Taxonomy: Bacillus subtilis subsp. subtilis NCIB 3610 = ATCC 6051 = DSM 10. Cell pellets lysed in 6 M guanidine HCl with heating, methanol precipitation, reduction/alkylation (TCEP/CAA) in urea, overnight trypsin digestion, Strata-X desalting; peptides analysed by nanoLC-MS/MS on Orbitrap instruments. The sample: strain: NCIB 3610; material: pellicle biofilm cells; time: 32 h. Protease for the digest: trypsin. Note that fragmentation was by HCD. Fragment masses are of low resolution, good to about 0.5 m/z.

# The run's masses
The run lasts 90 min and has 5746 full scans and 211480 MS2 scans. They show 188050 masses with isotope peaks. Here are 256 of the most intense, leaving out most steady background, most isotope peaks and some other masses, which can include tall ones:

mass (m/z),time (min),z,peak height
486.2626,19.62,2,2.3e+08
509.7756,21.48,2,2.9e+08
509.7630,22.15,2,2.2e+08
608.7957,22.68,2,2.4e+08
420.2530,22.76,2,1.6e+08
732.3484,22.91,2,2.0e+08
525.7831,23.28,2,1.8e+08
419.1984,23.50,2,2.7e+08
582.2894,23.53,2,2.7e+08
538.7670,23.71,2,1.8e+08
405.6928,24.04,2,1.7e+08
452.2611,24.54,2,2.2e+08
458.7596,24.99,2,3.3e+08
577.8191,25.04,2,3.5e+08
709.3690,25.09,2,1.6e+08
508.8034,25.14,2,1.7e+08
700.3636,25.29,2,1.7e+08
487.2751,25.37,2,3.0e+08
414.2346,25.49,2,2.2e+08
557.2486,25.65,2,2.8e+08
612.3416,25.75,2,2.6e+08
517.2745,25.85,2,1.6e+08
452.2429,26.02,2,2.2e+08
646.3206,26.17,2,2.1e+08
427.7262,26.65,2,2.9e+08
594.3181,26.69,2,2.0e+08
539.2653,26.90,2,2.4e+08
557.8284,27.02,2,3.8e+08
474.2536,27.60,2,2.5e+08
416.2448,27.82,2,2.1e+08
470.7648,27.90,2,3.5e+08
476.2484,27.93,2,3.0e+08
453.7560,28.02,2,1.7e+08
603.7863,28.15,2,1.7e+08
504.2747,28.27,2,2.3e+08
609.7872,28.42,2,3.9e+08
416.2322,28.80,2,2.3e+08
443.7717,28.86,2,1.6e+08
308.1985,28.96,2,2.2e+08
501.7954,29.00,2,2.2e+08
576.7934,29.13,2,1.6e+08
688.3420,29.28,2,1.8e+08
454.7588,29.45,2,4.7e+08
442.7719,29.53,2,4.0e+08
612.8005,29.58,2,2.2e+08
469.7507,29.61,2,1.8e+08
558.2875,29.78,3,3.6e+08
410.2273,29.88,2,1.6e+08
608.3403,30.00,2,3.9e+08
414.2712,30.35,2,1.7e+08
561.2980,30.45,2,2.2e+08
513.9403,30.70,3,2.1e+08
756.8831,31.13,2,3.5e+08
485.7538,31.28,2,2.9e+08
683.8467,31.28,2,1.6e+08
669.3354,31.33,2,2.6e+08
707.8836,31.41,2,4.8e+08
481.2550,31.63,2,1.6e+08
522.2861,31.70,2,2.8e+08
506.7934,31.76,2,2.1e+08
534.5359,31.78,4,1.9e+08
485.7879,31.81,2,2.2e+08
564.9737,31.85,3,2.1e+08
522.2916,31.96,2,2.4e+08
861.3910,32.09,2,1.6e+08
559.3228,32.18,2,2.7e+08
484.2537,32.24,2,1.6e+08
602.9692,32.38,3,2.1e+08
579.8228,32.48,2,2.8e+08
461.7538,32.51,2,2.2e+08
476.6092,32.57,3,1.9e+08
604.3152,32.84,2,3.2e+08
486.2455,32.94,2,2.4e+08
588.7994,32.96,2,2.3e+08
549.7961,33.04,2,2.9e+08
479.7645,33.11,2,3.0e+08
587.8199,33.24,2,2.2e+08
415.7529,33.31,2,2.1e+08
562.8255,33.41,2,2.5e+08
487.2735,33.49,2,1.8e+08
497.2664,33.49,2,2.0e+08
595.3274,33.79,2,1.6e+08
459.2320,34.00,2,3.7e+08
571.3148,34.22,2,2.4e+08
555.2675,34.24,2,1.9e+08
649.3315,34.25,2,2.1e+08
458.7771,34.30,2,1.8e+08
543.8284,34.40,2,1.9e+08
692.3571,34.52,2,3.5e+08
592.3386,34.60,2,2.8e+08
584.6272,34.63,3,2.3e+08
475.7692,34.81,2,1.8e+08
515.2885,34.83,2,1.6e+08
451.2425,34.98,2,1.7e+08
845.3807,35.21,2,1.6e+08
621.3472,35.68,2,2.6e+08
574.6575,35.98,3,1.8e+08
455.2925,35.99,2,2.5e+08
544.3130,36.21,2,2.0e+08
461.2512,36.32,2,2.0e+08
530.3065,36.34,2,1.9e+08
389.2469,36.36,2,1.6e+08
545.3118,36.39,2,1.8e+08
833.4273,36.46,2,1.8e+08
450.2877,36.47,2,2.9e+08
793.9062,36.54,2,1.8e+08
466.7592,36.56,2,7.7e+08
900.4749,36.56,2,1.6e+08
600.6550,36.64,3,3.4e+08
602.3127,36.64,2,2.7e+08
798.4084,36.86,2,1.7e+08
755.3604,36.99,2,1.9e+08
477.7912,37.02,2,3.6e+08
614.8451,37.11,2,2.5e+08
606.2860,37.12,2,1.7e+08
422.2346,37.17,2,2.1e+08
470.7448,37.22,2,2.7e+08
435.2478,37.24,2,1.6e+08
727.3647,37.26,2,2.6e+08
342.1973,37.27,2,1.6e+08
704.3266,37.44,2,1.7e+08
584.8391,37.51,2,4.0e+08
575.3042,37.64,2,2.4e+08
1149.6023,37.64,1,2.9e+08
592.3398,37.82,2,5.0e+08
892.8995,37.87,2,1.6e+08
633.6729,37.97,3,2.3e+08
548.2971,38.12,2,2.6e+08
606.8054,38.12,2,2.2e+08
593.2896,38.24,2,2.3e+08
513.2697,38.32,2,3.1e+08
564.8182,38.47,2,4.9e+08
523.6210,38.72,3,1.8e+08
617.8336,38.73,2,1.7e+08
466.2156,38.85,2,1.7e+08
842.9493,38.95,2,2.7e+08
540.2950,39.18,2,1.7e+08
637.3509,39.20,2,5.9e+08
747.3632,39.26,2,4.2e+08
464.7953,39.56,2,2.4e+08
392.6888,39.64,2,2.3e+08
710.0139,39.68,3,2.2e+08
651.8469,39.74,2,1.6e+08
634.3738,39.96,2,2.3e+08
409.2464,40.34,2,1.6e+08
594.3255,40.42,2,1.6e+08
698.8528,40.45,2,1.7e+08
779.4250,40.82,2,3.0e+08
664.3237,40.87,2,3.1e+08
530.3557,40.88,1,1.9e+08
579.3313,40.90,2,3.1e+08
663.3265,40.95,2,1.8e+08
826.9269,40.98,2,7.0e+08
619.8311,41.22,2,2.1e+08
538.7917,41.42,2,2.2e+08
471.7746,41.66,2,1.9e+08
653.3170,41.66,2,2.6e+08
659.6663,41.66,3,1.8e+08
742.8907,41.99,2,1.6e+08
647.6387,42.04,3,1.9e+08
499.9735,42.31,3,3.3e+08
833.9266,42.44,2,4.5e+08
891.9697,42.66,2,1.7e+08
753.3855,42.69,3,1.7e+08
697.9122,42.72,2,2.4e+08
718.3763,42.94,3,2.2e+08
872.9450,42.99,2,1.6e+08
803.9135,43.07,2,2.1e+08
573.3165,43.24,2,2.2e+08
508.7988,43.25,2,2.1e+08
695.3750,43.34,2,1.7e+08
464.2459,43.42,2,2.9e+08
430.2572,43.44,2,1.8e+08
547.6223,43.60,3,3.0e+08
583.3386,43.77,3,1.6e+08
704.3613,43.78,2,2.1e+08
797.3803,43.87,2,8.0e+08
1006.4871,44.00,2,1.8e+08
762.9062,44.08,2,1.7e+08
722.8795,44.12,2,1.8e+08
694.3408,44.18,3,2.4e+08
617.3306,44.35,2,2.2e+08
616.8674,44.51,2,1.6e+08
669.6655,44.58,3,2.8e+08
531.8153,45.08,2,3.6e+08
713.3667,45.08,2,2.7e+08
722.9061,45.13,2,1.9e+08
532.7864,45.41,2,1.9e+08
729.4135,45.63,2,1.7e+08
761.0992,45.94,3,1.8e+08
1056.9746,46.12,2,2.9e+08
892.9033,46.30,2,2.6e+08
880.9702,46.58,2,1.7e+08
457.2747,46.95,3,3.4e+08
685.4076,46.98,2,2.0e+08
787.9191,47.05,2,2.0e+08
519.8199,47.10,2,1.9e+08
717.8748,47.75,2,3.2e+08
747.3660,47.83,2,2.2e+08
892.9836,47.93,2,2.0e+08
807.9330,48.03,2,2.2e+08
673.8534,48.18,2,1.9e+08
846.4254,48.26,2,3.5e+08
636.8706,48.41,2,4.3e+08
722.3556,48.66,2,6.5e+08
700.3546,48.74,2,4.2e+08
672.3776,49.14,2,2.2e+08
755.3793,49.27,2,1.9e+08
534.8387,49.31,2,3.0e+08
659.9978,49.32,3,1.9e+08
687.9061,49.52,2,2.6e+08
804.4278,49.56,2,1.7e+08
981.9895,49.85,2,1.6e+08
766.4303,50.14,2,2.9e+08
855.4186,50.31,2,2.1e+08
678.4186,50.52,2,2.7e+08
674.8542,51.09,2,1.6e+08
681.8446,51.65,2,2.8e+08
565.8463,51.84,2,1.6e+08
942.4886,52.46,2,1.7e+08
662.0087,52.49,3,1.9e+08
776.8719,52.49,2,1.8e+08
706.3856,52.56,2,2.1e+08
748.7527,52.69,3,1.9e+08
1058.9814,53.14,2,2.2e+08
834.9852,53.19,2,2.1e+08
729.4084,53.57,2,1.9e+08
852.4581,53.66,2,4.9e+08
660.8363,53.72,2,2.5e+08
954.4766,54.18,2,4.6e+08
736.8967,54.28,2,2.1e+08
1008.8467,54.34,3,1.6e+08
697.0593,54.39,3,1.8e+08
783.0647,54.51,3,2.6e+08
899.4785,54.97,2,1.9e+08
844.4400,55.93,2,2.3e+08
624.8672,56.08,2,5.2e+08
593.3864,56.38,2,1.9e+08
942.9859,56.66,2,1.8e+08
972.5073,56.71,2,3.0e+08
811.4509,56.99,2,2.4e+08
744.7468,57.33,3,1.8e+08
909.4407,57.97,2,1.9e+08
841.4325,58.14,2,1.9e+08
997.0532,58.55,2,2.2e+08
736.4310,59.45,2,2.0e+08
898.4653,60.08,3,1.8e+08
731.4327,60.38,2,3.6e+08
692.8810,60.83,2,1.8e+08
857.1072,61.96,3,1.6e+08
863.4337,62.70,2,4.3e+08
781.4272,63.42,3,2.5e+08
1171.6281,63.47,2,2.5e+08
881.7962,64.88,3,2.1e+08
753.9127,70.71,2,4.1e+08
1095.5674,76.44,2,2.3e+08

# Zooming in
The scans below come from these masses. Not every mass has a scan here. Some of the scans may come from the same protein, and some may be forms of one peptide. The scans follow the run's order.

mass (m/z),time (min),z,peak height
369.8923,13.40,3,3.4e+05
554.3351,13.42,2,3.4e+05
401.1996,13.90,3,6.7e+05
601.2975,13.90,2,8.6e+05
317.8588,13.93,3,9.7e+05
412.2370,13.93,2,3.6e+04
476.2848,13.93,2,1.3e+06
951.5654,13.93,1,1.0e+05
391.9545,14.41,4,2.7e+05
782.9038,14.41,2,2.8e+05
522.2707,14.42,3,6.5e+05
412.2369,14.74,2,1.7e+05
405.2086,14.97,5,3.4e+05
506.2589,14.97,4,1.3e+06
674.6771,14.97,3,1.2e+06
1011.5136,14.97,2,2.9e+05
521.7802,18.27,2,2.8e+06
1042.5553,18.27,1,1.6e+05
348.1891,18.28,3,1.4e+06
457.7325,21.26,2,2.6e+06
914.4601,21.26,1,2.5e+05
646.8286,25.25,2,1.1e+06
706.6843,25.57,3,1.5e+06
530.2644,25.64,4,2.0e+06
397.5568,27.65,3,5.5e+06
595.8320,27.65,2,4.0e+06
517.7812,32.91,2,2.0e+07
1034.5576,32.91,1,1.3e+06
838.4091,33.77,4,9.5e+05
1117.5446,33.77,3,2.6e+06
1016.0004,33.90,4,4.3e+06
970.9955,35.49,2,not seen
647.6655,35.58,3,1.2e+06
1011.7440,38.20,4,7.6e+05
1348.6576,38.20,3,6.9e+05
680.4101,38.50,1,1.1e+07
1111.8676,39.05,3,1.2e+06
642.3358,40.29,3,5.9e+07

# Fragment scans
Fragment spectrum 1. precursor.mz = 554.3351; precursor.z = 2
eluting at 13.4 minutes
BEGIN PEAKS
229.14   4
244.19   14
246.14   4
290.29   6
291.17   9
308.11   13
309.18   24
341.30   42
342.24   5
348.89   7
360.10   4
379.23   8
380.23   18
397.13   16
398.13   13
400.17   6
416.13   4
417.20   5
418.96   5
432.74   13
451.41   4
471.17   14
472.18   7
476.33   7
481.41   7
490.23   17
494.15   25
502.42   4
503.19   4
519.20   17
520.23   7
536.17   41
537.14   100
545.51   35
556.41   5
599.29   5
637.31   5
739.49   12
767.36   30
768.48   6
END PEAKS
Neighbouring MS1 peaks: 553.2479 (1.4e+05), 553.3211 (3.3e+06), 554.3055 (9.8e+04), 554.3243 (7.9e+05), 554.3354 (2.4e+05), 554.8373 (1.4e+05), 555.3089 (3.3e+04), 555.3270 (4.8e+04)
Peak labels:
244.19  y2 +PK
341.30  y3 +P
637.31  y6 +KPA
476.33  y9(2+) +KAD
471.17  b4
599.29  b5 +K
767.36  b7 +PA
432.74  b8(2+) +P
545.51  p-H2O(2+)
768.48  b7+i
ID: RKADKPAPPK
ID confidence: very high
From: Spore coat protein O (cotO, O31622)

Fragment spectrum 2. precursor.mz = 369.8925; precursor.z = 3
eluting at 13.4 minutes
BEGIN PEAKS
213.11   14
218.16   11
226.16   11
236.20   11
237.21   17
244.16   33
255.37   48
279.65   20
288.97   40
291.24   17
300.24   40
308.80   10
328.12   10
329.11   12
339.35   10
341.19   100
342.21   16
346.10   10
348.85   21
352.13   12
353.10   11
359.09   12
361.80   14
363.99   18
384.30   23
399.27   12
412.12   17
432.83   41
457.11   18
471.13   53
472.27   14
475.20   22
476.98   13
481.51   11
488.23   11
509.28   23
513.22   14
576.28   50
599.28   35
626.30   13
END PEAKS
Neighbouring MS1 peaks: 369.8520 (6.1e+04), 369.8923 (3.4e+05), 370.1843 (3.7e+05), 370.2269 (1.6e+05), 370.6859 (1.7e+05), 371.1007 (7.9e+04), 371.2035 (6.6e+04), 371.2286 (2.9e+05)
The same neutral mass as scan 1, at another charge and at about the same time. Recurring here: scan 1's b4, b5, b8(2+), y2 and y3.
Peak labels:
244.16  y2 +PK
341.19  y3 +P
509.28  y5 +PA
255.37  y5(2+)
471.13  b4
236.20  b4(2+)
599.28  b5 +K
300.24  b5(2+)
348.85  b6(2+) +P
384.30  b7(2+) +A
432.83  b8(2+) +P
288.97  b8(3+)
481.51  b9(2+) +P
412.12  y4 or y8(2+)
363.99  p-H2O(3+)
472.27  b4+i
ID: RKADKPAPPK
ID confidence: very high
From: Spore coat protein O (cotO, O31622)

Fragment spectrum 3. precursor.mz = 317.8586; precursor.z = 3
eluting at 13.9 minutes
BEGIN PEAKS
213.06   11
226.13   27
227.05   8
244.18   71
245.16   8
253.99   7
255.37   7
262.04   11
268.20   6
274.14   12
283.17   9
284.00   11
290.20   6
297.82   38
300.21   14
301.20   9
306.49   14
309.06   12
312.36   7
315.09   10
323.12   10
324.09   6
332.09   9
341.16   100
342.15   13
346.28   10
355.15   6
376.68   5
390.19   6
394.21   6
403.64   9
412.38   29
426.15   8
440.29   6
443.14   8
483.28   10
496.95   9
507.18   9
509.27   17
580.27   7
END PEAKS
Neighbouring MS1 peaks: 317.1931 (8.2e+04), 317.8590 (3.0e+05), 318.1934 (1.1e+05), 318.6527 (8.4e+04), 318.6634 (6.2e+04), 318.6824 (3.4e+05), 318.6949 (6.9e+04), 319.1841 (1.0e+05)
Against scan 1, the neutral mass is about 156.10 Da lighter. The peaks in common include scan 1's y2 and y3. Shifted by that mass: that scan's b4 to 315.09 (b3 here), b5 to 443.14 (b4 here).
Peak labels:
244.18  y2 +PK
341.16  y3 +P
509.27  y5 +PA
376.68  y7(2+) +DK
412.38  y8(2+) +A
315.09  b3 +KAD
443.14  b4 +K
226.13  y2-H2O
426.15  b4-NH3
213.06  b4-H2O(2+) or y6(3+)
ID: KADKPAPPK
ID confidence: very high
From: Spore coat protein O (cotO, O31622)

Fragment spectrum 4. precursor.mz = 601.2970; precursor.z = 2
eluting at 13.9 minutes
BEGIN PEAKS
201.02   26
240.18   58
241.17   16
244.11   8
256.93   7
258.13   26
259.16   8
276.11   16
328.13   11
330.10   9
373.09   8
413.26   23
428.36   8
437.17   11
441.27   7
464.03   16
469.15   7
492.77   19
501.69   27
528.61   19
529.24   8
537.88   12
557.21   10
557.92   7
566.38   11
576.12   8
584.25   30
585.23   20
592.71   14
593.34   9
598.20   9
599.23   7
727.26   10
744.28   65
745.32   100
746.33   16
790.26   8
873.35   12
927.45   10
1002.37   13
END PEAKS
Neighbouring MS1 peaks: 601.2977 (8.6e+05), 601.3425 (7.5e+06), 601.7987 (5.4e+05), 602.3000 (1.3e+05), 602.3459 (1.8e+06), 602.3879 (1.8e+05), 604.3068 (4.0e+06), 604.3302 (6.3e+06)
Peak labels:
276.11  y2 +EK
413.26  y3 +H
576.12  y4 +Y
744.28  y6 +PA
201.02  b2 +AE
330.10  b3 +E
258.13  y2-H2O
727.26  y6-NH3
441.27  b4-NH3
ID: AEEKPAYHEK
ID confidence: very high
From: Spore coat protein O (cotO, O31622)

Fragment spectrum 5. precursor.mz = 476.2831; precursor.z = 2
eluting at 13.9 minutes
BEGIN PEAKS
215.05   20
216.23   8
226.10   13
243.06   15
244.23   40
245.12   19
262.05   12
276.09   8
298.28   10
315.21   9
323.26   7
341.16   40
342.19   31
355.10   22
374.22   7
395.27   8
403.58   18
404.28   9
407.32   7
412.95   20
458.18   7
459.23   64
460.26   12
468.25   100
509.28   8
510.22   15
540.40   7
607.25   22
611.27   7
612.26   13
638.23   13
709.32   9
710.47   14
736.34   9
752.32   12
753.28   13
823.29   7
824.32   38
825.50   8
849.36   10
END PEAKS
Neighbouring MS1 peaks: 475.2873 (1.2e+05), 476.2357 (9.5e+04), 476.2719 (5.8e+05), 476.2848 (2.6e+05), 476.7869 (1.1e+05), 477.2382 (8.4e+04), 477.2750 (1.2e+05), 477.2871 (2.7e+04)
Same neutral mass as scan 3, at another charge and at about the same time. Shared peaks include that scan's b3, y2, y3 and y5.
Peak labels:
244.23  y2 +PK
341.16  y3 +P
509.28  y5 +PA
752.32  y7 +DK
823.29  y8 +A
315.21  b3 +KAD
540.40  b5 +KP
611.27  b6 +A
226.10  y2-H2O
323.26  y3-H2O
468.25  p-NH3(2+)
ID: KADKPAPPK
ID confidence: high
From: Spore coat protein O (cotO, O31622)

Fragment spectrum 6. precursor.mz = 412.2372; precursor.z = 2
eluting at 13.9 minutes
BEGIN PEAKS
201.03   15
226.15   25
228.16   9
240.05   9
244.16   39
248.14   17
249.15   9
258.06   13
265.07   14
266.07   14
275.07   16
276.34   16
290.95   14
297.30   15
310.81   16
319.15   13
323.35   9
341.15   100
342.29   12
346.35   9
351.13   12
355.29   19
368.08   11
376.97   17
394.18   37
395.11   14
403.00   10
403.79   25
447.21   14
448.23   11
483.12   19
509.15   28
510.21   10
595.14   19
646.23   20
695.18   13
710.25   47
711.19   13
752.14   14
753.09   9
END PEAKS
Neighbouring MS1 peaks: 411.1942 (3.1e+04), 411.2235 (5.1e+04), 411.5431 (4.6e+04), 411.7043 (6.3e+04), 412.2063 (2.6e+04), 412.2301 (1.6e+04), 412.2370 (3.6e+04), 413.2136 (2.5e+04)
Relative to scan 5, this peptide measures about 128.09 Da lighter. The peaks in common include scan 5's y2, y3 and y5. Shifted by that mass: scan 5's b6 to 483.12 (b5 here).
Peak labels:
244.16  y2 +PK
341.15  y3 +P
509.15  y5 +PA
319.15  y6(2+) +K
483.12  b5
394.18  b4-H2O or y4-H2O
403.00  p-H2O(2+)
510.21  y5+i
ID: ADKPAPPK
ID confidence: very high
From: Spore coat protein O (cotO, O31622)

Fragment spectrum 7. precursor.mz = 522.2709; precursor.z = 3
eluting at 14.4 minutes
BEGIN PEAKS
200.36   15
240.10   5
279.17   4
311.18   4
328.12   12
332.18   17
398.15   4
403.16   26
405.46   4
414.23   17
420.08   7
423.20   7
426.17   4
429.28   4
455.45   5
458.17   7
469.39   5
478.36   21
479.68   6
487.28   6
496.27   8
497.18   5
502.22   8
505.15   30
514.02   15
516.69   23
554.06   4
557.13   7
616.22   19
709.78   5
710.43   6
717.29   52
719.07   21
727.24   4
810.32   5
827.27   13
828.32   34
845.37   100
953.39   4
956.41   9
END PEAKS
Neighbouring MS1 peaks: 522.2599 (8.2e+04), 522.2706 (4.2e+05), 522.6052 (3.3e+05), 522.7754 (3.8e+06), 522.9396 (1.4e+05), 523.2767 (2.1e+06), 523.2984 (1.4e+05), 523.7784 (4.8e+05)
Peak labels:
557.13  y5
279.17  y5(2+)
727.24  y7 +AV
953.39  y9 +PE
719.07  y13(2+)
479.68  y13(3+)
505.15  b9(2+)
403.16  y4-NH3
516.69  p-H2O(3+)
ID: KPEKEPEAVHSADK
ID confidence: very high
From: Spore coat protein O (cotO, O31622)

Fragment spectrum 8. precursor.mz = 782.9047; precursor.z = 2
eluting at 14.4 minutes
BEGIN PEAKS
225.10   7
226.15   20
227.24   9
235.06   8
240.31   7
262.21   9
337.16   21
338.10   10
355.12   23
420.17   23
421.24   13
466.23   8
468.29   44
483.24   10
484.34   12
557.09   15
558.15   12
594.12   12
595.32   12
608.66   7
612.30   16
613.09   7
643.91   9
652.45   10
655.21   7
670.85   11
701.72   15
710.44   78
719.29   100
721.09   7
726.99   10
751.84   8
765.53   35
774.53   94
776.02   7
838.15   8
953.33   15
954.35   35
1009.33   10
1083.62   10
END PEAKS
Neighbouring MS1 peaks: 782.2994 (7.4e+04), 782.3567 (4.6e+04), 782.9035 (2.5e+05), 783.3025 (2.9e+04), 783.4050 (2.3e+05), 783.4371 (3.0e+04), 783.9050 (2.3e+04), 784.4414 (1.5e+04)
Same neutral mass as scan 7, in a different charge state and at about the same time. Recurring here: scan 7's y5, y9 and y13(2+).
Peak labels:
262.21  y2 +DK
420.17  y4 +SA
557.09  y5 +H
953.33  y9
719.29  y13(2+)
226.15  b2 +KP
355.12  b3 +E
483.24  b4 +K
612.30  b5 +E
652.45  b12(2+)
468.29  y9-H2O(2+)
337.16  b3-H2O
466.23  b4-NH3
595.32  b5-NH3
ID: KPEKEPEAVHSADK
ID confidence: very high
From: Spore coat protein O (cotO, O31622)

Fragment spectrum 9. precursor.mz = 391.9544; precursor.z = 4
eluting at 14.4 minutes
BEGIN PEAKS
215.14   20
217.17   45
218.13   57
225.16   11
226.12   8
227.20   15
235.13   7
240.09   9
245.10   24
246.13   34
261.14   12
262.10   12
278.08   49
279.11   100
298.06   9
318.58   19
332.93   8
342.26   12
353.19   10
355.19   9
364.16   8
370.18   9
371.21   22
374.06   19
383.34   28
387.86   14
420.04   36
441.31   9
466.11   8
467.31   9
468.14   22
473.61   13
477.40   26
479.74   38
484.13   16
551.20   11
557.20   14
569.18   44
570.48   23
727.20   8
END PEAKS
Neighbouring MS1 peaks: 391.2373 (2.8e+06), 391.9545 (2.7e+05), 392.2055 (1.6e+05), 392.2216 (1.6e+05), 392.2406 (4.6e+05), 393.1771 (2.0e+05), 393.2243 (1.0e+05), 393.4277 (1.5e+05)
The same neutral mass as scan 7, at another charge and at about the same time. The peaks in common include that scan's y5, y5(2+), y7 and y13(3+).
Peak labels:
262.10  y2 +DK
332.93  y3 +A
557.20  y5 +HS
279.11  y5(2+)
727.20  y7 +AV
364.16  y7(2+)
477.40  y9(2+) +PE
479.74  y13(3+)
245.10  y2-NH3
355.19  b3 or b6(2+)
420.04  y4 or b7(2+)
ID: KPEKEPEAVHSADK
ID confidence: very high
From: Spore coat protein O (cotO, O31622)

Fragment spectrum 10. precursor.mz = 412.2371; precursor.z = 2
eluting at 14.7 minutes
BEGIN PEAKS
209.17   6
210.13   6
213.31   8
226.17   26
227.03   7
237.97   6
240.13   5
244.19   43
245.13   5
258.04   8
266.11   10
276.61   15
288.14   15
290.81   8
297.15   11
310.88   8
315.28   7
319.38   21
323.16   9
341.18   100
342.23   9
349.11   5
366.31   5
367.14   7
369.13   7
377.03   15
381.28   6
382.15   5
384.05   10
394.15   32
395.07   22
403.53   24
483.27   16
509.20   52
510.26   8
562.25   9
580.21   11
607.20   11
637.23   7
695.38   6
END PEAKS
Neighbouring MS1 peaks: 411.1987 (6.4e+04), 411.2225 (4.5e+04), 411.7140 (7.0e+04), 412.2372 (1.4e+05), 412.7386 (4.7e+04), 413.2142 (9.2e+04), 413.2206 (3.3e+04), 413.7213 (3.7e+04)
The same precursor as scan 6. The peaks in common include scan 6's b5, y2, y3, y5 and y6(2+).
Peak labels:
244.19  y2 +PK
341.18  y3 +P
509.20  y5 +PA
637.23  y6 +K
319.38  y6(2+)
377.03  y7(2+) +D
315.28  b3 +ADK
483.27  b5 +PA
580.21  b6 +P
290.81  b6(2+)
226.17  y2-H2O
323.16  y3-H2O
297.15  b3-H2O
394.15  b4-H2O
562.25  b6-H2O
403.53  p-H2O(2+)
510.26  y5+i
ID: ADKPAPPK
ID confidence: very high
From: Spore coat protein O (cotO, O31622)

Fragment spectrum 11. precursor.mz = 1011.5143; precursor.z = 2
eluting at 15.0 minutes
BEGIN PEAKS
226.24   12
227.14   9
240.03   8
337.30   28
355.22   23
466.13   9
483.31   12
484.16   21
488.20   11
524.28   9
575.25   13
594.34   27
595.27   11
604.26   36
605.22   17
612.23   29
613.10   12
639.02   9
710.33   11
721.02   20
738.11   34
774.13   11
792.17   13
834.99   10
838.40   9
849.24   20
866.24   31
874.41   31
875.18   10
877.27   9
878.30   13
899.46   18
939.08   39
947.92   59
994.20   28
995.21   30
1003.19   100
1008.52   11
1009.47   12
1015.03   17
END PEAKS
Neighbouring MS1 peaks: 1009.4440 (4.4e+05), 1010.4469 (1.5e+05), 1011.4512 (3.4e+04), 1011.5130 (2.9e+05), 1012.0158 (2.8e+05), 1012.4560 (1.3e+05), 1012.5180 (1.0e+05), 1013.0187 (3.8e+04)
Relative to scan 8, the neutral mass is about 457.22 Da heavier. Recurring here: that scan's b2, b3, b4 and b5. Moved by the same mass, divided by the ion's charge: that scan's y4 to 877.27 (y8 here), y13(2+) to 947.92 (y17(2+) here).
Peak labels:
604.26  y5
877.27  y8 +SAD
947.92  y17(2+)
226.24  b2 +KP
355.22  b3 +E
483.31  b4 +K
612.23  b5 +E
838.40  b7 +PE
1008.52  b9 +AV
774.13  b14(2+)
874.41  b16(2+) +AE
337.30  b3-H2O
466.13  b4-NH3
594.34  b5-H2O
605.22  y5+i
613.10  b5+i
ID: KPEKEPEAVHSADKAEEK
ID confidence: very high
From: Spore coat protein O (cotO, O31622)

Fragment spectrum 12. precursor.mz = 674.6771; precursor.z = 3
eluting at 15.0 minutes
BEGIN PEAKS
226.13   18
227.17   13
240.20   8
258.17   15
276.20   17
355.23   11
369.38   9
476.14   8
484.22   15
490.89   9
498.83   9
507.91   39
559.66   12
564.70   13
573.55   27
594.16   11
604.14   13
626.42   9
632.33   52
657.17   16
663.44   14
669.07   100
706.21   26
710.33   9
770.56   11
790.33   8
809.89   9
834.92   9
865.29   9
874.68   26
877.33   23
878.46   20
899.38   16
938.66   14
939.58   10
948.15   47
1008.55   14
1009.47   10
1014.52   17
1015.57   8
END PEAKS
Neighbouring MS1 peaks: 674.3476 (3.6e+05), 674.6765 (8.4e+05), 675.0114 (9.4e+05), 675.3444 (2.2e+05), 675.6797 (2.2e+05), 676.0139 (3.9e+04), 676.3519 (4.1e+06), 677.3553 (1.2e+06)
Same neutral mass as scan 11, at another charge and at about the same time. Recurring here: scan 11's b2, b3, b9 and y8.
Peak labels:
276.20  y2 +EK
476.14  y4 +AE
790.33  y7 +ADK
877.33  y8 +S
1014.52  y9 +H
507.91  y9(2+)
706.21  y13(2+)
770.56  y14(2+) +E
899.38  y16(2+) +EK
632.33  y17(3+) +P
226.13  b2 +KP
355.23  b3 +E
1008.55  b9
573.55  b10(2+) +H
710.33  b13(2+) +SAD
809.89  b15(2+) +KA
258.17  y2-H2O
498.83  y9-H2O(2+)
938.66  b17(2+) or y17-H2O(2+)
669.07  p-H2O(3+)
1009.47  b9+i
1015.57  y9+i
ID: KPEKEPEAVHSADKAEEK
ID confidence: very high
From: Spore coat protein O (cotO, O31622)

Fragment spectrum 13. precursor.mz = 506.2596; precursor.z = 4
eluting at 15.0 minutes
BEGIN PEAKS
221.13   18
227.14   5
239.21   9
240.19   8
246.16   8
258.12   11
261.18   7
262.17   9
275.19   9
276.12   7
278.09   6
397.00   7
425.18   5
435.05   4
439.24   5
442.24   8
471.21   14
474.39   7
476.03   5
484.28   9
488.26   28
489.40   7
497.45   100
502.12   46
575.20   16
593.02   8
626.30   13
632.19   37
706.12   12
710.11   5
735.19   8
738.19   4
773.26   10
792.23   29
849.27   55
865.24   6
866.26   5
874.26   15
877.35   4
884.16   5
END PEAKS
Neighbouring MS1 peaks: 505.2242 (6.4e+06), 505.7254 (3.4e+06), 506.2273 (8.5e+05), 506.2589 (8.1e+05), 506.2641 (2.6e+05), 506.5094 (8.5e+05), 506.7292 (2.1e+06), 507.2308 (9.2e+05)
The same neutral mass as scan 12, in a different charge state and at about the same time. Shared peaks include that scan's b13(2+), y8, y13(2+) and y17(3+).
Peak labels:
877.35  y8
439.24  y8(2+)
593.02  y11(2+) +AVH
706.12  y13(2+) +PE
471.21  y13(3+)
632.19  y17(3+)
710.11  b13(2+)
874.26  b16(2+) +KAE
258.12  y2-H2O
626.30  b17(3+) or y17-H2O(3+)
502.12  p-H2O(4+)
ID: KPEKEPEAVHSADKAEEK
ID confidence: very high
From: Spore coat protein O (cotO, O31622)

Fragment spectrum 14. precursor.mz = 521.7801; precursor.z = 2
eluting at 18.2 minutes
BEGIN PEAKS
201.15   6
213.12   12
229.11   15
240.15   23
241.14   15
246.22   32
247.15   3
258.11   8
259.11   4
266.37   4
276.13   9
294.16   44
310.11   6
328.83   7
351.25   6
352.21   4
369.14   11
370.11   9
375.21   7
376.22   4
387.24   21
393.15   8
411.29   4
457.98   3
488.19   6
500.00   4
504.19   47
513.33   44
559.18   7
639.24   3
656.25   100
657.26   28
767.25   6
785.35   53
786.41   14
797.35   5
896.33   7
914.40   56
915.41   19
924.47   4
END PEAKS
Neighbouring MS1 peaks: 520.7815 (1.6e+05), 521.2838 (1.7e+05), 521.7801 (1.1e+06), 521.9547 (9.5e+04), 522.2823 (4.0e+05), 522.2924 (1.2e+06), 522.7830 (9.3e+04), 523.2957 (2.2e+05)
Peak labels:
246.22  y2 +AR
375.21  y3 +E
488.19  y4 +L
559.18  y5 +A
656.25  y6 +P
328.83  y6(2+)
785.35  y7 +E
393.15  y7(2+)
914.40  y8 +E
457.98  y8(2+)
258.11  b2 +KE
387.24  b3 +E
797.35  b7
229.11  y2-NH3
639.24  y6-NH3
767.25  y7-H2O
896.33  y8-H2O
240.15  b2-H2O
369.14  b3-H2O
657.26  y6+i
786.41  y7+i
915.41  y8+i
ID: KEEPALEAR
ID confidence: very high
From: Spore coat protein O (cotO, O31622)

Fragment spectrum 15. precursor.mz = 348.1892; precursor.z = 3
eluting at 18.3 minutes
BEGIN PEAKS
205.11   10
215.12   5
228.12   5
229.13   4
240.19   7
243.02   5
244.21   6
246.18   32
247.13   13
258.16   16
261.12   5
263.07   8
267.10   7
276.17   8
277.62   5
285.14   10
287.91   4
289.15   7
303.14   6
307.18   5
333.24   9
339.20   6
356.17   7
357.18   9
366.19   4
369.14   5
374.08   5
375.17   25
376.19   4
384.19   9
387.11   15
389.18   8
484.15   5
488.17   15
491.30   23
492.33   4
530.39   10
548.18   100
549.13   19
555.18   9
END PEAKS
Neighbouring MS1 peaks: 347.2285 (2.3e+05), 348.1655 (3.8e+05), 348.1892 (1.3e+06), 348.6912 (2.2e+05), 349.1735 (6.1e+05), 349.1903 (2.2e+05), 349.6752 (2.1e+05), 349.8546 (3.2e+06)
Same neutral mass as scan 14, in a different charge state and at about the same time. Shared peaks include scan 14's b2, b3, y2, y3 and y4.
Peak labels:
246.18  y2 +AR
375.17  y3 +E
488.17  y4 +L
258.16  b2 +KE
387.11  b3 +E
484.15  b4 +P
555.18  b5 +A
357.18  y3-H2O
369.14  b3-H2O
376.19  y3+i
ID: KEEPALEAR
ID confidence: very high
From: Spore coat protein O (cotO, O31622)

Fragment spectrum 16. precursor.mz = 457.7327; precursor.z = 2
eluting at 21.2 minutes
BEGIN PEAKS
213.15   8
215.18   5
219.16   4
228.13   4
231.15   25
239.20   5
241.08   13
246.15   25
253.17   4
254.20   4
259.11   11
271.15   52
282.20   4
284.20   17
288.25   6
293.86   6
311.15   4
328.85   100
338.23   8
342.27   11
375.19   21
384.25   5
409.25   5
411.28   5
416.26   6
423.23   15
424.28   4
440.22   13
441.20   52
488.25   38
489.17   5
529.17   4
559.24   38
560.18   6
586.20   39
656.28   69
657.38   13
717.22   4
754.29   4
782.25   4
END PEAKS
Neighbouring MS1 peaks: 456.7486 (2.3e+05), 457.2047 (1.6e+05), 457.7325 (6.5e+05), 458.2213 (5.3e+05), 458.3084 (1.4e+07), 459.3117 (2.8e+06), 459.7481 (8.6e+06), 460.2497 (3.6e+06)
Compared with scan 14, this peptide measures about 128.09 Da lighter. The peaks in common include that scan's y2, y3, y4, y5, y6 and y6(2+). Moved by the same mass: that scan's b3 to 259.11 (b2 here).
Peak labels:
246.15  y2 +AR
375.19  y3 +E
488.25  y4 +L
559.24  y5 +A
656.28  y6 +P
328.85  y6(2+)
259.11  b2 +EE
228.13  y2-H2O
241.08  b2-H2O
338.23  b3-H2O
409.25  b4-H2O
231.15  a2
489.17  y4+i
560.18  y5+i
657.38  y6+i
ID: EEPALEAR
ID confidence: very high
From: Spore coat protein O (cotO, O31622)

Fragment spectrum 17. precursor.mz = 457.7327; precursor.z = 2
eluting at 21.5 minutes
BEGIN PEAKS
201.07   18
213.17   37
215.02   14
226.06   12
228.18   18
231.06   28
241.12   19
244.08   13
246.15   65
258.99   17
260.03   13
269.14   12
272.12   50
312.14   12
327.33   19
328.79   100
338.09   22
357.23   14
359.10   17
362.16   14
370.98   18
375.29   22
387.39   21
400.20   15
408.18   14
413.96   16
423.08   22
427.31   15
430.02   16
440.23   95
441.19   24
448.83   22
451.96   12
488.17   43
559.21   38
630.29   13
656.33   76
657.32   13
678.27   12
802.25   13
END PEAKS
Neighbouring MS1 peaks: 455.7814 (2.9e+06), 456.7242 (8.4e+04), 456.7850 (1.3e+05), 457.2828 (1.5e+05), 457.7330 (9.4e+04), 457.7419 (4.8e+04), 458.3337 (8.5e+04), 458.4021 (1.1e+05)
Same precursor as scan 16 and at about the same time. Shared peaks include that scan's b2, y2, y4, y5, y6 and y6(2+).
Peak labels:
246.15  y2 +AR
488.17  y4 +LE
559.21  y5 +A
656.33  y6 +P
328.79  y6(2+)
258.99  b2 +EE
228.18  y2-H2O
241.12  b2-H2O
338.09  b3-H2O
231.06  a2
448.83  p-H2O(2+)
657.32  y6+i
ID: EEPALEAR
ID confidence: very high
From: Spore coat protein O (cotO, O31622)

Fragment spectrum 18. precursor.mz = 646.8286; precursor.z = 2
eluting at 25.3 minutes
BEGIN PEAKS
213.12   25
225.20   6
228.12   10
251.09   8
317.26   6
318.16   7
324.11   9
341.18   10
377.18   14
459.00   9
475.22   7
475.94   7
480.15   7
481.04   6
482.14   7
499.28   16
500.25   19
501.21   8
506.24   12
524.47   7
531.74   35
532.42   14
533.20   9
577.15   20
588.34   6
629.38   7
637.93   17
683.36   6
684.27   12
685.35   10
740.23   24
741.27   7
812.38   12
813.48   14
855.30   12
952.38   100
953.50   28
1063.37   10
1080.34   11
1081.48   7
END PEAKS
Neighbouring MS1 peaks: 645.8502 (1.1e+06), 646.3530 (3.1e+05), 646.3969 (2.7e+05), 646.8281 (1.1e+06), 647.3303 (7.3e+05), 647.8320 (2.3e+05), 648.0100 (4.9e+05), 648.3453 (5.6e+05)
Peak labels:
377.18  y3 +TTR
506.24  y4 +E
577.15  y5 +A
740.23  y6 +Y
855.30  y7 +D
952.38  y8 +P
1080.34  y9 +Q
213.12  b2 +IV
341.18  b3 +Q
1063.37  y9-NH3
531.74  y9-H2O(2+)
324.11  b3-NH3
637.93  p-H2O(2+)
741.27  y6+i
953.50  y8+i
1081.48  y9+i
ID: IVQPDYAETTR
ID confidence: very high
From: Spore coat protein O (cotO, O31622)

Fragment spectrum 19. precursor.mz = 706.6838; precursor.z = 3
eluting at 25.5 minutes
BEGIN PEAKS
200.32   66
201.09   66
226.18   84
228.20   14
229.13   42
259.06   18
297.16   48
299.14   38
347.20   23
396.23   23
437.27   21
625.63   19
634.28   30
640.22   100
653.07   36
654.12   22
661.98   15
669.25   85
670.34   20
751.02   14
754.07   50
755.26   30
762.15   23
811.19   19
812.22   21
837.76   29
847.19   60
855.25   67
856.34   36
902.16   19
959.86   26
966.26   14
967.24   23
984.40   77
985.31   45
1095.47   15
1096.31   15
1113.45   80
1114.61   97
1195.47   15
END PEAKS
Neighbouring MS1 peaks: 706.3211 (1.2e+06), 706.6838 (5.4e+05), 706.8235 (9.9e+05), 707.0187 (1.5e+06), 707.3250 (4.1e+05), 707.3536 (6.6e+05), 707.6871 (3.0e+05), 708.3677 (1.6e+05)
Peak labels:
347.20  y3 +AEK
669.25  y6 +PPK
762.15  y13(2+)
811.19  y14(2+) +V
847.19  y15(2+) +A
959.86  y17(2+) +PQ
640.22  y17(3+)
201.09  b2 +AE
259.06  y2-NH3
902.16  y16-H2O(2+)
670.34  y6+i
ID: AEPQAVEETVEHEPPKAEK
ID confidence: high
From: Spore coat protein O (cotO, O31622)

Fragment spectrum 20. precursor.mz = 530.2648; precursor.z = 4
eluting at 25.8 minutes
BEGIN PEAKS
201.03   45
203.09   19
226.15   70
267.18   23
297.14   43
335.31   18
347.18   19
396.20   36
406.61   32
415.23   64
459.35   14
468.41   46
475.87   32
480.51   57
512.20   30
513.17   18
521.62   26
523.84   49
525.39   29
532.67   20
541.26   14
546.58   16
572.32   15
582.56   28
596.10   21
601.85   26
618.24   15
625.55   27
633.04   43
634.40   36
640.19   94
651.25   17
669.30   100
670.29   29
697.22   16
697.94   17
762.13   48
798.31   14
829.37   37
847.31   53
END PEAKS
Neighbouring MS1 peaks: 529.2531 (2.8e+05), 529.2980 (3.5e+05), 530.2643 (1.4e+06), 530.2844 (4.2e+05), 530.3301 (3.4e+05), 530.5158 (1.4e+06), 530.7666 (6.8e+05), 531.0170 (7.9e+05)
The same neutral mass as scan 19, in a different charge state and at about the same time. Shared peaks include scan 19's b2, y3, y6, y13(2+), y15(2+) and y17(3+).
Peak labels:
347.18  y3 +AEK
572.32  y5 +PK
669.30  y6 +P
335.31  y6(2+)
798.31  y7 +E
468.41  y8(2+) +H
532.67  y9(2+) +E
582.56  y10(2+) +V
633.04  y11(2+) +T
762.13  y13(2+) +EE
847.31  y15(2+) +AV
640.19  y17(3+) +PQ
201.03  b2 +AE
697.22  y12(2+) or a7
670.29  y6+i
ID: AEPQAVEETVEHEPPKAEK
ID confidence: very high
From: Spore coat protein O (cotO, O31622)

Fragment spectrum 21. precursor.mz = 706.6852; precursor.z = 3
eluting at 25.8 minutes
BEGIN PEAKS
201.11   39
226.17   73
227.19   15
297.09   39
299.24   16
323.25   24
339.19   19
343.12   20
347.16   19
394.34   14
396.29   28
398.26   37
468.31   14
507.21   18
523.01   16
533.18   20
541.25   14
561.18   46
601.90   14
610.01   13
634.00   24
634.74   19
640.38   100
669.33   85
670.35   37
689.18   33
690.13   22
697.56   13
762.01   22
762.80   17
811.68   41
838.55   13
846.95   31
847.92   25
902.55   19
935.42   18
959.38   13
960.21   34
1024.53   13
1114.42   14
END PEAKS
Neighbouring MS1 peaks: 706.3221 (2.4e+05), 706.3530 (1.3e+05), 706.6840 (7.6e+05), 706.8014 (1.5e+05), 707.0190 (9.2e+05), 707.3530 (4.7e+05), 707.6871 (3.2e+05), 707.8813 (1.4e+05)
Same neutral mass as scan 20, at another charge and at about the same time. Recurring here: scan 20's b2, y3, y6, y8(2+), y13(2+), y15(2+) and y17(3+).
Peak labels:
347.16  y3 +AEK
669.33  y6 +PPK
935.42  y8 +HE
468.31  y8(2+)
533.18  y9(2+) +E
697.56  y12(2+) +ETV
762.01  y13(2+) +E
811.68  y14(2+) +V
846.95  y15(2+) +A
959.38  y17(2+) +PQ
640.38  y17(3+)
201.11  b2 +AE
670.35  y6+i
ID: AEPQAVEETVEHEPPKAEK
ID confidence: very high
From: Spore coat protein O (cotO, O31622)

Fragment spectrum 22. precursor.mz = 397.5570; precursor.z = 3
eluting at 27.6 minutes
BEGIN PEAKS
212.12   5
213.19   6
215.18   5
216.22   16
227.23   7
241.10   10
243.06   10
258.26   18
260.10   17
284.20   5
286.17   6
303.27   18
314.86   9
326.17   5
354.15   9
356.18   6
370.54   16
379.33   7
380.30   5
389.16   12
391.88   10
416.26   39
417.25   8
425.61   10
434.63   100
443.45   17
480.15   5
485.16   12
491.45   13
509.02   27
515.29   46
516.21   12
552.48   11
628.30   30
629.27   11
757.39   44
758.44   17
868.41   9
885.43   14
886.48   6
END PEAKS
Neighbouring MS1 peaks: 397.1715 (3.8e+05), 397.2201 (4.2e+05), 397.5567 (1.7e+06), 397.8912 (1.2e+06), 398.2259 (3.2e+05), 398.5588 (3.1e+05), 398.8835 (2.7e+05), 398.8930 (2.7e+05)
Peak labels:
303.27  y2 +KR
416.26  y3 +I
515.29  y4 +V
258.26  y4(2+)
628.30  y5 +I
314.86  y5(2+)
757.39  y6 +E
885.43  y7 +Q
443.45  y7(2+)
552.48  y9(2+) +SM
286.17  y2-NH3
868.41  y7-NH3
509.02  y8(2+) or b9(2+)
391.88  p-H2O(3+)
417.25  y3+i
516.21  y4+i
629.27  y5+i
758.44  y6+i
886.48  y7+i
ID: SSMQEIVIKR
ID confidence: very high
From: Spore coat protein O (cotO, O31622)

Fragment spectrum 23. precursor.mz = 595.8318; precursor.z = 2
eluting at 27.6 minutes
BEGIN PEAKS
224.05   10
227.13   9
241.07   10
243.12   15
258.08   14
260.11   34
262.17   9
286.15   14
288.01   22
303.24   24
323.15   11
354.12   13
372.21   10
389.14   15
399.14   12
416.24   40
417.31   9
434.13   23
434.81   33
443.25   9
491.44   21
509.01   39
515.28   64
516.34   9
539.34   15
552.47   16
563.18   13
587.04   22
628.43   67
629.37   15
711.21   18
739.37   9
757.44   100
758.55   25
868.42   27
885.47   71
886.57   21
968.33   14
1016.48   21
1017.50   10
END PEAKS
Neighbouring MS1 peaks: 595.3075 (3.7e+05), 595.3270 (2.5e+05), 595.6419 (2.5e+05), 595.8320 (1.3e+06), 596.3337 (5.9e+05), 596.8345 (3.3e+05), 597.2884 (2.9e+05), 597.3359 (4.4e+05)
Same neutral mass as scan 22, at another charge and at about the same time. The peaks in common include that scan's y2, y3, y4, y5, y6, y7, y7(2+) and y9(2+).
Peak labels:
303.24  y2 +KR
416.24  y3 +I
515.28  y4 +V
628.43  y5 +I
757.44  y6 +E
885.47  y7 +Q
443.25  y7(2+)
552.47  y9(2+) +SM
434.13  b4
563.18  b5 +E
286.15  y2-NH3
399.14  y3-NH3
288.01  b3-H2O
509.01  y8(2+) or b9(2+)
1016.48  b9 or y8
587.04  p-H2O(2+)
417.31  y3+i
516.34  y4+i
629.37  y5+i
758.55  y6+i
886.57  y7+i
ID: SSMQEIVIKR
ID confidence: very high
From: Spore coat protein O (cotO, O31622)

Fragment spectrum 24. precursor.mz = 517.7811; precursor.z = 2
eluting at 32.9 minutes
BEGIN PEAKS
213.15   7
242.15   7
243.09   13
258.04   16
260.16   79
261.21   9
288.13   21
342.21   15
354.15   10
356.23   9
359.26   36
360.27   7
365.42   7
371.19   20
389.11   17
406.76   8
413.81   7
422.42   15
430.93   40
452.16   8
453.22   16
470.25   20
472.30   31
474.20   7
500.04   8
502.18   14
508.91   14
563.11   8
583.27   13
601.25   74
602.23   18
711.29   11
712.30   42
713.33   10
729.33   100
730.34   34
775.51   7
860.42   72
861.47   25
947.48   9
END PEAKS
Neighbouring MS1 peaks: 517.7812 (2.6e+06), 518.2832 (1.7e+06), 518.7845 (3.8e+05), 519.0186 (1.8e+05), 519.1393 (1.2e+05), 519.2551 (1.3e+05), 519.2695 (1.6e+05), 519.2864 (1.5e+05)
Relative to scan 23, this peptide measures about 156.10 Da lighter. The peaks in common include scan 23's b5. Moved by the same mass: that scan's y3 to 260.16 (y2 here), y4 to 359.26 (y3 here), y5 to 472.30 (y4 here), y6 to 601.25 (y5 here), y7 to 729.33 (y6 here).
Peak labels:
260.16  y2 +IK
359.26  y3 +V
472.30  y4 +I
601.25  y5 +E
729.33  y6 +Q
365.42  y6(2+)
860.42  y7 +M
430.93  y7(2+)
947.48  y8 +S
474.20  y8(2+)
563.11  b5
775.51  b7 +IV
242.15  y2-H2O
243.09  y2-NH3
342.21  y3-NH3
583.27  y5-H2O
356.23  y6-H2O(2+)
288.13  b3-H2O
508.91  p-H2O(2+)
360.27  y3+i
602.23  y5+i
730.34  y6+i
861.47  y7+i
ID: SSMQEIVIK
ID confidence: very high
From: Spore coat protein O (cotO, O31622)

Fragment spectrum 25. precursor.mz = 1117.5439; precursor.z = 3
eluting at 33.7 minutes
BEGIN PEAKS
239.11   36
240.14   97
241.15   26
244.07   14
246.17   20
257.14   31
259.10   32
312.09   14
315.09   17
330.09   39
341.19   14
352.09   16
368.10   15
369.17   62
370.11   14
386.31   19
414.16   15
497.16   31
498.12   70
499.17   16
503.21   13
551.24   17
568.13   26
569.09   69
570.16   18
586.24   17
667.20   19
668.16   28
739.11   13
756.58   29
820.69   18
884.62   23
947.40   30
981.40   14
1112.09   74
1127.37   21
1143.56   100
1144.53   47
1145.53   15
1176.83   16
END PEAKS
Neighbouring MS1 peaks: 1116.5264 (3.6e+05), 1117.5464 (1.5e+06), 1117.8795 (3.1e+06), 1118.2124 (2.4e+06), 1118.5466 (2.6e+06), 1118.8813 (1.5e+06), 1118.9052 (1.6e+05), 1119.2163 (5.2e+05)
Peak labels:
246.17  y2 +AR
503.21  y4 +QE
947.40  y8
1143.56  y10 +PV
820.69  y15(2+)
1127.37  y20(2+)
1176.83  y21(2+) +V
257.14  b2 +QQ
386.31  b3 +E
586.24  b5 +EA
239.11  b2-H2O
240.14  b2-NH3
368.10  b3-H2O
369.17  b3-NH3
497.16  b4-H2O
498.12  b4-NH3
568.13  b5-H2O
667.20  b6-H2O
668.16  b6-NH3
981.40  b9-H2O
756.58  y14(2+) or b7
884.62  y16(2+) or b8
370.11  b3-NH3+i
499.17  b4-NH3+i
1144.53  y10+i
ID: QQEEAVAQDVLQEDQKPAAEPVSQQTQEAR
ID confidence: high
From: Spore coat protein O (cotO, O31622)

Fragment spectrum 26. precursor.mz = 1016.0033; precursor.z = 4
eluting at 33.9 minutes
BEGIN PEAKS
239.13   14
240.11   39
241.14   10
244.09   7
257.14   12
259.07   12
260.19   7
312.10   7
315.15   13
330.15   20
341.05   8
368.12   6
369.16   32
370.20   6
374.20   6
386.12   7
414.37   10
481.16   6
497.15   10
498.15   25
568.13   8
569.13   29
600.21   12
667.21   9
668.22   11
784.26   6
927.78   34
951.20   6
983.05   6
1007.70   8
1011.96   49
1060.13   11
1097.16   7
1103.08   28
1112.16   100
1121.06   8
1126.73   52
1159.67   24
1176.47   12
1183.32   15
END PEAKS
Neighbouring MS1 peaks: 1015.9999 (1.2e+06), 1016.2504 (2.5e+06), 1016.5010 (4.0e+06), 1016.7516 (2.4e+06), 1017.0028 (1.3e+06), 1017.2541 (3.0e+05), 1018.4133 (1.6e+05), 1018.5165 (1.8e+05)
Peak labels:
374.20  y3 +NIK
600.21  y5 +PE
927.78  y16(2+)
784.26  y21(3+)
1060.13  y28(3+)
1159.67  y31(3+) +VAQ
1183.32  y32(3+) +A
257.14  b2 +QQ
386.12  b3 +E
239.13  b2-H2O
240.11  b2-NH3
368.12  b3-H2O
369.16  b3-NH3
497.15  b4-H2O
498.15  b4-NH3
568.13  b5-H2O
569.13  b5-NH3
667.21  b6-H2O
668.22  b6-NH3
370.20  b3-NH3+i
ID: QQEEAVAQDVLQEDQKPAAEPVSQQTQEAREPENIK
ID confidence: high
From: Spore coat protein O (cotO, O31622)

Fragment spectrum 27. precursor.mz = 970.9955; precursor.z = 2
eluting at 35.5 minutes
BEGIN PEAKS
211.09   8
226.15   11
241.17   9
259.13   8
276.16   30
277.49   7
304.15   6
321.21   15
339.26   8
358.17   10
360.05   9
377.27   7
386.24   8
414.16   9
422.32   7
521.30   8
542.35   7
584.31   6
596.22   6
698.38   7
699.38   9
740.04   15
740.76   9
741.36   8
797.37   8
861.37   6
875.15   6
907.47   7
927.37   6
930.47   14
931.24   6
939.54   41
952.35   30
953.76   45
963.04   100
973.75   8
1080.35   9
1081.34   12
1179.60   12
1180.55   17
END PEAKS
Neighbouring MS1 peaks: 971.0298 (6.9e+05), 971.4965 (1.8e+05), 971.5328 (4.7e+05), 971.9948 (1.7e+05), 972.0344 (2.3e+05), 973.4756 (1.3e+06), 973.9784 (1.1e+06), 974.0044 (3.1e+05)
Relative to scan 18, the neutral mass is about 648.33 Da heavier. The peaks in common include that scan's y3, y8 and y9. Moved by the same mass: scan 18's b2 to 861.37 (b7 here).
Peak labels:
276.16  y2 +TR
377.27  y3 +T
952.35  y8
1080.35  y9 +Q
1179.60  y10 +V
226.15  b2 +KP
339.26  b3 +L
861.37  b7
259.13  y2-NH3
360.05  y3-NH3
321.21  b3-H2O
ID: KPLM(ox)YIVQPDYAETTR
ID confidence: very high
From: Spore coat protein O (cotO, O31622)

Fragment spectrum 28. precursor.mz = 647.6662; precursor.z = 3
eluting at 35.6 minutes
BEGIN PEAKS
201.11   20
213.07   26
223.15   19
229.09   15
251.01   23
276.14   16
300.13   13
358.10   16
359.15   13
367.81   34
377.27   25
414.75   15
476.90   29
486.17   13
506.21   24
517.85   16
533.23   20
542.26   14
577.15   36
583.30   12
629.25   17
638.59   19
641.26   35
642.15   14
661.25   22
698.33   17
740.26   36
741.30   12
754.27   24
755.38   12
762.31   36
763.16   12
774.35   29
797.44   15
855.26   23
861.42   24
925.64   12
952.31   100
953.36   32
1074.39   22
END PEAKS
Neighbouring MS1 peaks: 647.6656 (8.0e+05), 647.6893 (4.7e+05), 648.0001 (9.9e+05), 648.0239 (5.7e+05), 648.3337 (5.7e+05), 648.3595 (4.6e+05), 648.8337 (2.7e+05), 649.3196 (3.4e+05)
The same neutral mass as scan 27, in a different charge state and at about the same time. The peaks in common include that scan's b7, y2, y3 and y8.
Peak labels:
276.14  y2 +TR
377.27  y3 +T
506.21  y4 +E
577.15  y5 +A
740.26  y6 +Y
855.26  y7 +D
952.31  y8 +P
476.90  y8(2+)
486.17  b4
762.31  b6 +YI
861.42  b7 +V
774.35  b13-NH3(2+) or b13-H2O(2+)
641.26  p-H2O(3+)
741.30  y6+i
763.16  b6+i
953.36  y8+i
ID: KPLM(ox)YIVQPDYAETTR
ID confidence: very high
From: Spore coat protein O (cotO, O31622)

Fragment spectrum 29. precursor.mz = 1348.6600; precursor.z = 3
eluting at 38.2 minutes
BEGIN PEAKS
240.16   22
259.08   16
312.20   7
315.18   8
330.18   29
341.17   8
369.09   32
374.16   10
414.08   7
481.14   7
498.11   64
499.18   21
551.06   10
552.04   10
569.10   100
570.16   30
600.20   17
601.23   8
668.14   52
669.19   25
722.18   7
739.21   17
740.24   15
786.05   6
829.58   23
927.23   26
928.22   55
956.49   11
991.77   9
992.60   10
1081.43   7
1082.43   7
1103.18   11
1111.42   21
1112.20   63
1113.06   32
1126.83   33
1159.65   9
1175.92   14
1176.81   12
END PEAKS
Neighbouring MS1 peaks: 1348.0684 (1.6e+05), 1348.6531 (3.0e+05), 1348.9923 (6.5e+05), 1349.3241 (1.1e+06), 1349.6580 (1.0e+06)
Compared with scan 26, this peptide measures about 17.03 Da lighter. Recurring here: scan 26's y3 and y5. Shifted by that mass: that scan's b2 to 240.16, b3 to 369.09.
Peak labels:
374.16  y3 +NIK
600.20  y5 +PE
956.49  y8 +ARE
786.05  y13(2+)
829.58  y14(2+) +S
1111.42  y20(2+)
1175.92  y21(2+) +K
240.16  b2 +(pyro)-QQ
369.09  b3 +E
498.11  b4 +E
569.10  b5 +A
668.14  b6 +V
739.21  b7 +A
1081.43  b10 +QDV
481.14  b4-NH3
551.06  b5-H2O
552.04  b5-NH3
722.18  b7-NH3
341.17  a3
499.18  b4+i
570.16  b5+i
601.23  y5+i
669.19  b6+i
ID: (pyro)-QQEEAVAQDVLQEDQKPAAEPVSQQTQEAREPENIK
ID confidence: high
From: Spore coat protein O (cotO, O31622)

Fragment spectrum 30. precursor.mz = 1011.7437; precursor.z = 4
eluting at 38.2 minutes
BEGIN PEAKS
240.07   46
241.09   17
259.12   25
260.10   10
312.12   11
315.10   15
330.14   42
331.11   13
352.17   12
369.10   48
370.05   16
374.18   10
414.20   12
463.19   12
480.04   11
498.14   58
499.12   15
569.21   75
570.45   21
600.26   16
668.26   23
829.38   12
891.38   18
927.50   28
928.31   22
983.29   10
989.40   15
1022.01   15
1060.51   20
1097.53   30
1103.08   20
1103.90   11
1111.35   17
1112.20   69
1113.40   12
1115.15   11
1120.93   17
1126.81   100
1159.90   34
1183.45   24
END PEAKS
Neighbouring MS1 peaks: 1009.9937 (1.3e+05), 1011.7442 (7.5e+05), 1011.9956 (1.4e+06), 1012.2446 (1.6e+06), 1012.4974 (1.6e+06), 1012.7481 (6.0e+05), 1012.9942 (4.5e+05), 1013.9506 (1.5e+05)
Same neutral mass as scan 29, at another charge and at about the same time. Recurring here: that scan's b3, b4, b5, b6, y3, y5, y14(2+) and y20(2+).
Peak labels:
374.18  y3 +NIK
600.26  y5 +PE
829.38  y14(2+)
927.50  y16(2+) +PV
1111.35  y20(2+)
240.07  b2 +(pyro)-QQ
369.10  b3 +E
498.14  b4 +E
569.21  b5 +A
668.26  b6 +V
352.17  b3-NH3
370.05  b3+i
499.12  b4+i
ID: (pyro)-QQEEAVAQDVLQEDQKPAAEPVSQQTQEAREPENIK
ID confidence: high
From: Spore coat protein O (cotO, O31622)

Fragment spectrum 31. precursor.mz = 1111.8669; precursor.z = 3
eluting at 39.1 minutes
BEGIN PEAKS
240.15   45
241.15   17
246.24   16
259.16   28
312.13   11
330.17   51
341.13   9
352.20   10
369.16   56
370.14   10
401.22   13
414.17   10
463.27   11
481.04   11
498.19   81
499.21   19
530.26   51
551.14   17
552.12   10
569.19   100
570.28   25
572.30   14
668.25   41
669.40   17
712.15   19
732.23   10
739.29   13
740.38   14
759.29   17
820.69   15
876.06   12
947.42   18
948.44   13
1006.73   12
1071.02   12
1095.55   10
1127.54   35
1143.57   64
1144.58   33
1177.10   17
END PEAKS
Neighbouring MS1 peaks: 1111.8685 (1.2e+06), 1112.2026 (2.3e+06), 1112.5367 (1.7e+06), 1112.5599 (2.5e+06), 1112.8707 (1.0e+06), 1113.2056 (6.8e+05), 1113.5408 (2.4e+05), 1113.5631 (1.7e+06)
Relative to scan 25, this peptide measures about 17.03 Da lighter. Shared peaks include scan 25's y2, y8, y10, y15(2+) and y20(2+). Moved by the same mass: scan 25's b2 to 240.15, b3 to 369.16, b5 to 569.19.
Peak labels:
246.24  y2 +AR
732.23  y6
947.42  y8 +SQ
1143.57  y10 +PV
572.30  y10(2+)
820.69  y15(2+)
1006.73  y18(2+) +EDQ
1127.54  y20(2+) +LQ
240.15  b2 +(pyro)-QQ
369.16  b3 +E
498.19  b4 +E
569.19  b5 +A
668.25  b6 +V
739.29  b7 +A
352.20  b3-NH3
551.14  b5-H2O
341.13  a3
370.14  b3+i
499.21  b4+i
570.28  b5+i
669.40  b6+i
948.44  y8+i
ID: (pyro)-QQEEAVAQDVLQEDQKPAAEPVSQQTQEAR
ID confidence: high
From: Spore coat protein O (cotO, O31622)

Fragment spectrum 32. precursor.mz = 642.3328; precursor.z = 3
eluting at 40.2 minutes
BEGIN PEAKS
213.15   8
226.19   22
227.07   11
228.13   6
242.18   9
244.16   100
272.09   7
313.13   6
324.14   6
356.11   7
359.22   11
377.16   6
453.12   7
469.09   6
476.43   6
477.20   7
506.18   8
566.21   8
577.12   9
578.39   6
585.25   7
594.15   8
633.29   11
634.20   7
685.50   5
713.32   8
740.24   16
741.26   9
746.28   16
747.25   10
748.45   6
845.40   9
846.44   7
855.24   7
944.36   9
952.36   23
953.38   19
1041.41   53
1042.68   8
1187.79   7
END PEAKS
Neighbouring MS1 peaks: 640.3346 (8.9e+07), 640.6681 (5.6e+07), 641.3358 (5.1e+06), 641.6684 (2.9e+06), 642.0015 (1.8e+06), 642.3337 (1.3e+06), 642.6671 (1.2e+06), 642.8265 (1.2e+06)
Relative to scan 27, the neutral mass is about 16.00 Da lighter. Recurring here: that scan's b2, y3 and y8. Shifted by that mass: scan 27's b7 to 845.40.
Peak labels:
377.16  y3 +TTR
506.18  y4 +E
577.12  y5 +A
740.24  y6 +Y
855.24  y7 +D
952.36  y8 +P
477.20  y8(2+)
226.19  b2 +KP
633.29  b5 +LMY
746.28  b6 +I
845.40  b7 +V
359.22  y3-H2O
453.12  b4-NH3
741.26  y6+i
ID: KPLMYIVQPDYAETTR
ID confidence: very high
From: Spore coat protein O (cotO, O31622)

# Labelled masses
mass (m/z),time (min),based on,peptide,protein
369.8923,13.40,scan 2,RKADKPAPPK,cotO
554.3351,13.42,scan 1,RKADKPAPPK,cotO
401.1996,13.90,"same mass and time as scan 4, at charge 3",AEEKPAYHEK,cotO
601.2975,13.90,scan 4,AEEKPAYHEK,cotO
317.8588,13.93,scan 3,KADKPAPPK,cotO
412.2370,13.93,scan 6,ADKPAPPK,cotO
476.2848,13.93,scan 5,KADKPAPPK,cotO
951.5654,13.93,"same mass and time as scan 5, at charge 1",KADKPAPPK,cotO
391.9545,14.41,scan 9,KPEKEPEAVHSADK,cotO
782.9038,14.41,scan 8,KPEKEPEAVHSADK,cotO
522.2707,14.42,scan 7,KPEKEPEAVHSADK,cotO
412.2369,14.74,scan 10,ADKPAPPK,cotO
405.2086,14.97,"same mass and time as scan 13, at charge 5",KPEKEPEAVHSADKAEEK,cotO
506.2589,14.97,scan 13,KPEKEPEAVHSADKAEEK,cotO
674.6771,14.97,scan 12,KPEKEPEAVHSADKAEEK,cotO
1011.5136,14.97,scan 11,KPEKEPEAVHSADKAEEK,cotO
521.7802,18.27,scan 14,KEEPALEAR,cotO
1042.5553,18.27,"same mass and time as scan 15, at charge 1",KEEPALEAR,cotO
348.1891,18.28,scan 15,KEEPALEAR,cotO
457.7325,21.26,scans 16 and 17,EEPALEAR,cotO
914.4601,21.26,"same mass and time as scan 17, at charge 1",EEPALEAR,cotO
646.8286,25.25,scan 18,IVQPDYAETTR,cotO
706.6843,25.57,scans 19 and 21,AEPQAVEETVEHEPPKAEK,cotO
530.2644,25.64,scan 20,AEPQAVEETVEHEPPKAEK,cotO
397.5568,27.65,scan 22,SSMQEIVIKR,cotO
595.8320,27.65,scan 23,SSMQEIVIKR,cotO
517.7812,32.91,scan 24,SSMQEIVIK,cotO
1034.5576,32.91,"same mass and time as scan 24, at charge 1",SSMQEIVIK,cotO
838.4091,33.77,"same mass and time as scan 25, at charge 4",QQEEAVAQDVLQEDQKPAAEPVSQQTQEAR,cotO
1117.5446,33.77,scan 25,QQEEAVAQDVLQEDQKPAAEPVSQQTQEAR,cotO
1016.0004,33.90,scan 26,QQEEAVAQDVLQEDQKPAAEPVSQQTQEAREPENIK,cotO
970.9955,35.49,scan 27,KPLM(ox)YIVQPDYAETTR,cotO
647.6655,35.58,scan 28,KPLM(ox)YIVQPDYAETTR,cotO
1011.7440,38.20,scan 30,(pyro)-QQEEAVAQDVLQEDQKPAAEPVSQQTQEAREPENIK,cotO
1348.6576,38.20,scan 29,(pyro)-QQEEAVAQDVLQEDQKPAAEPVSQQTQEAREPENIK,cotO
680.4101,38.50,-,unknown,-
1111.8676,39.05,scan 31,(pyro)-QQEEAVAQDVLQEDQKPAAEPVSQQTQEAR,cotO
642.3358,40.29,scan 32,KPLMYIVQPDYAETTR,cotO

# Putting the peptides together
- Scans 1, 2, 3, 4, 5, 6, 7, 8, 9, 10, 11, 12, 13, 14, 15, 16, 17, 18, 19, 20, 21, 22, 23, 24, 25, 26, 27, 28, 29, 30, 31 and 32: 15 peptides of Spore coat protein O (cotO, O31622). These scans cover residues 13-93 and 100-145 of its 227 residues.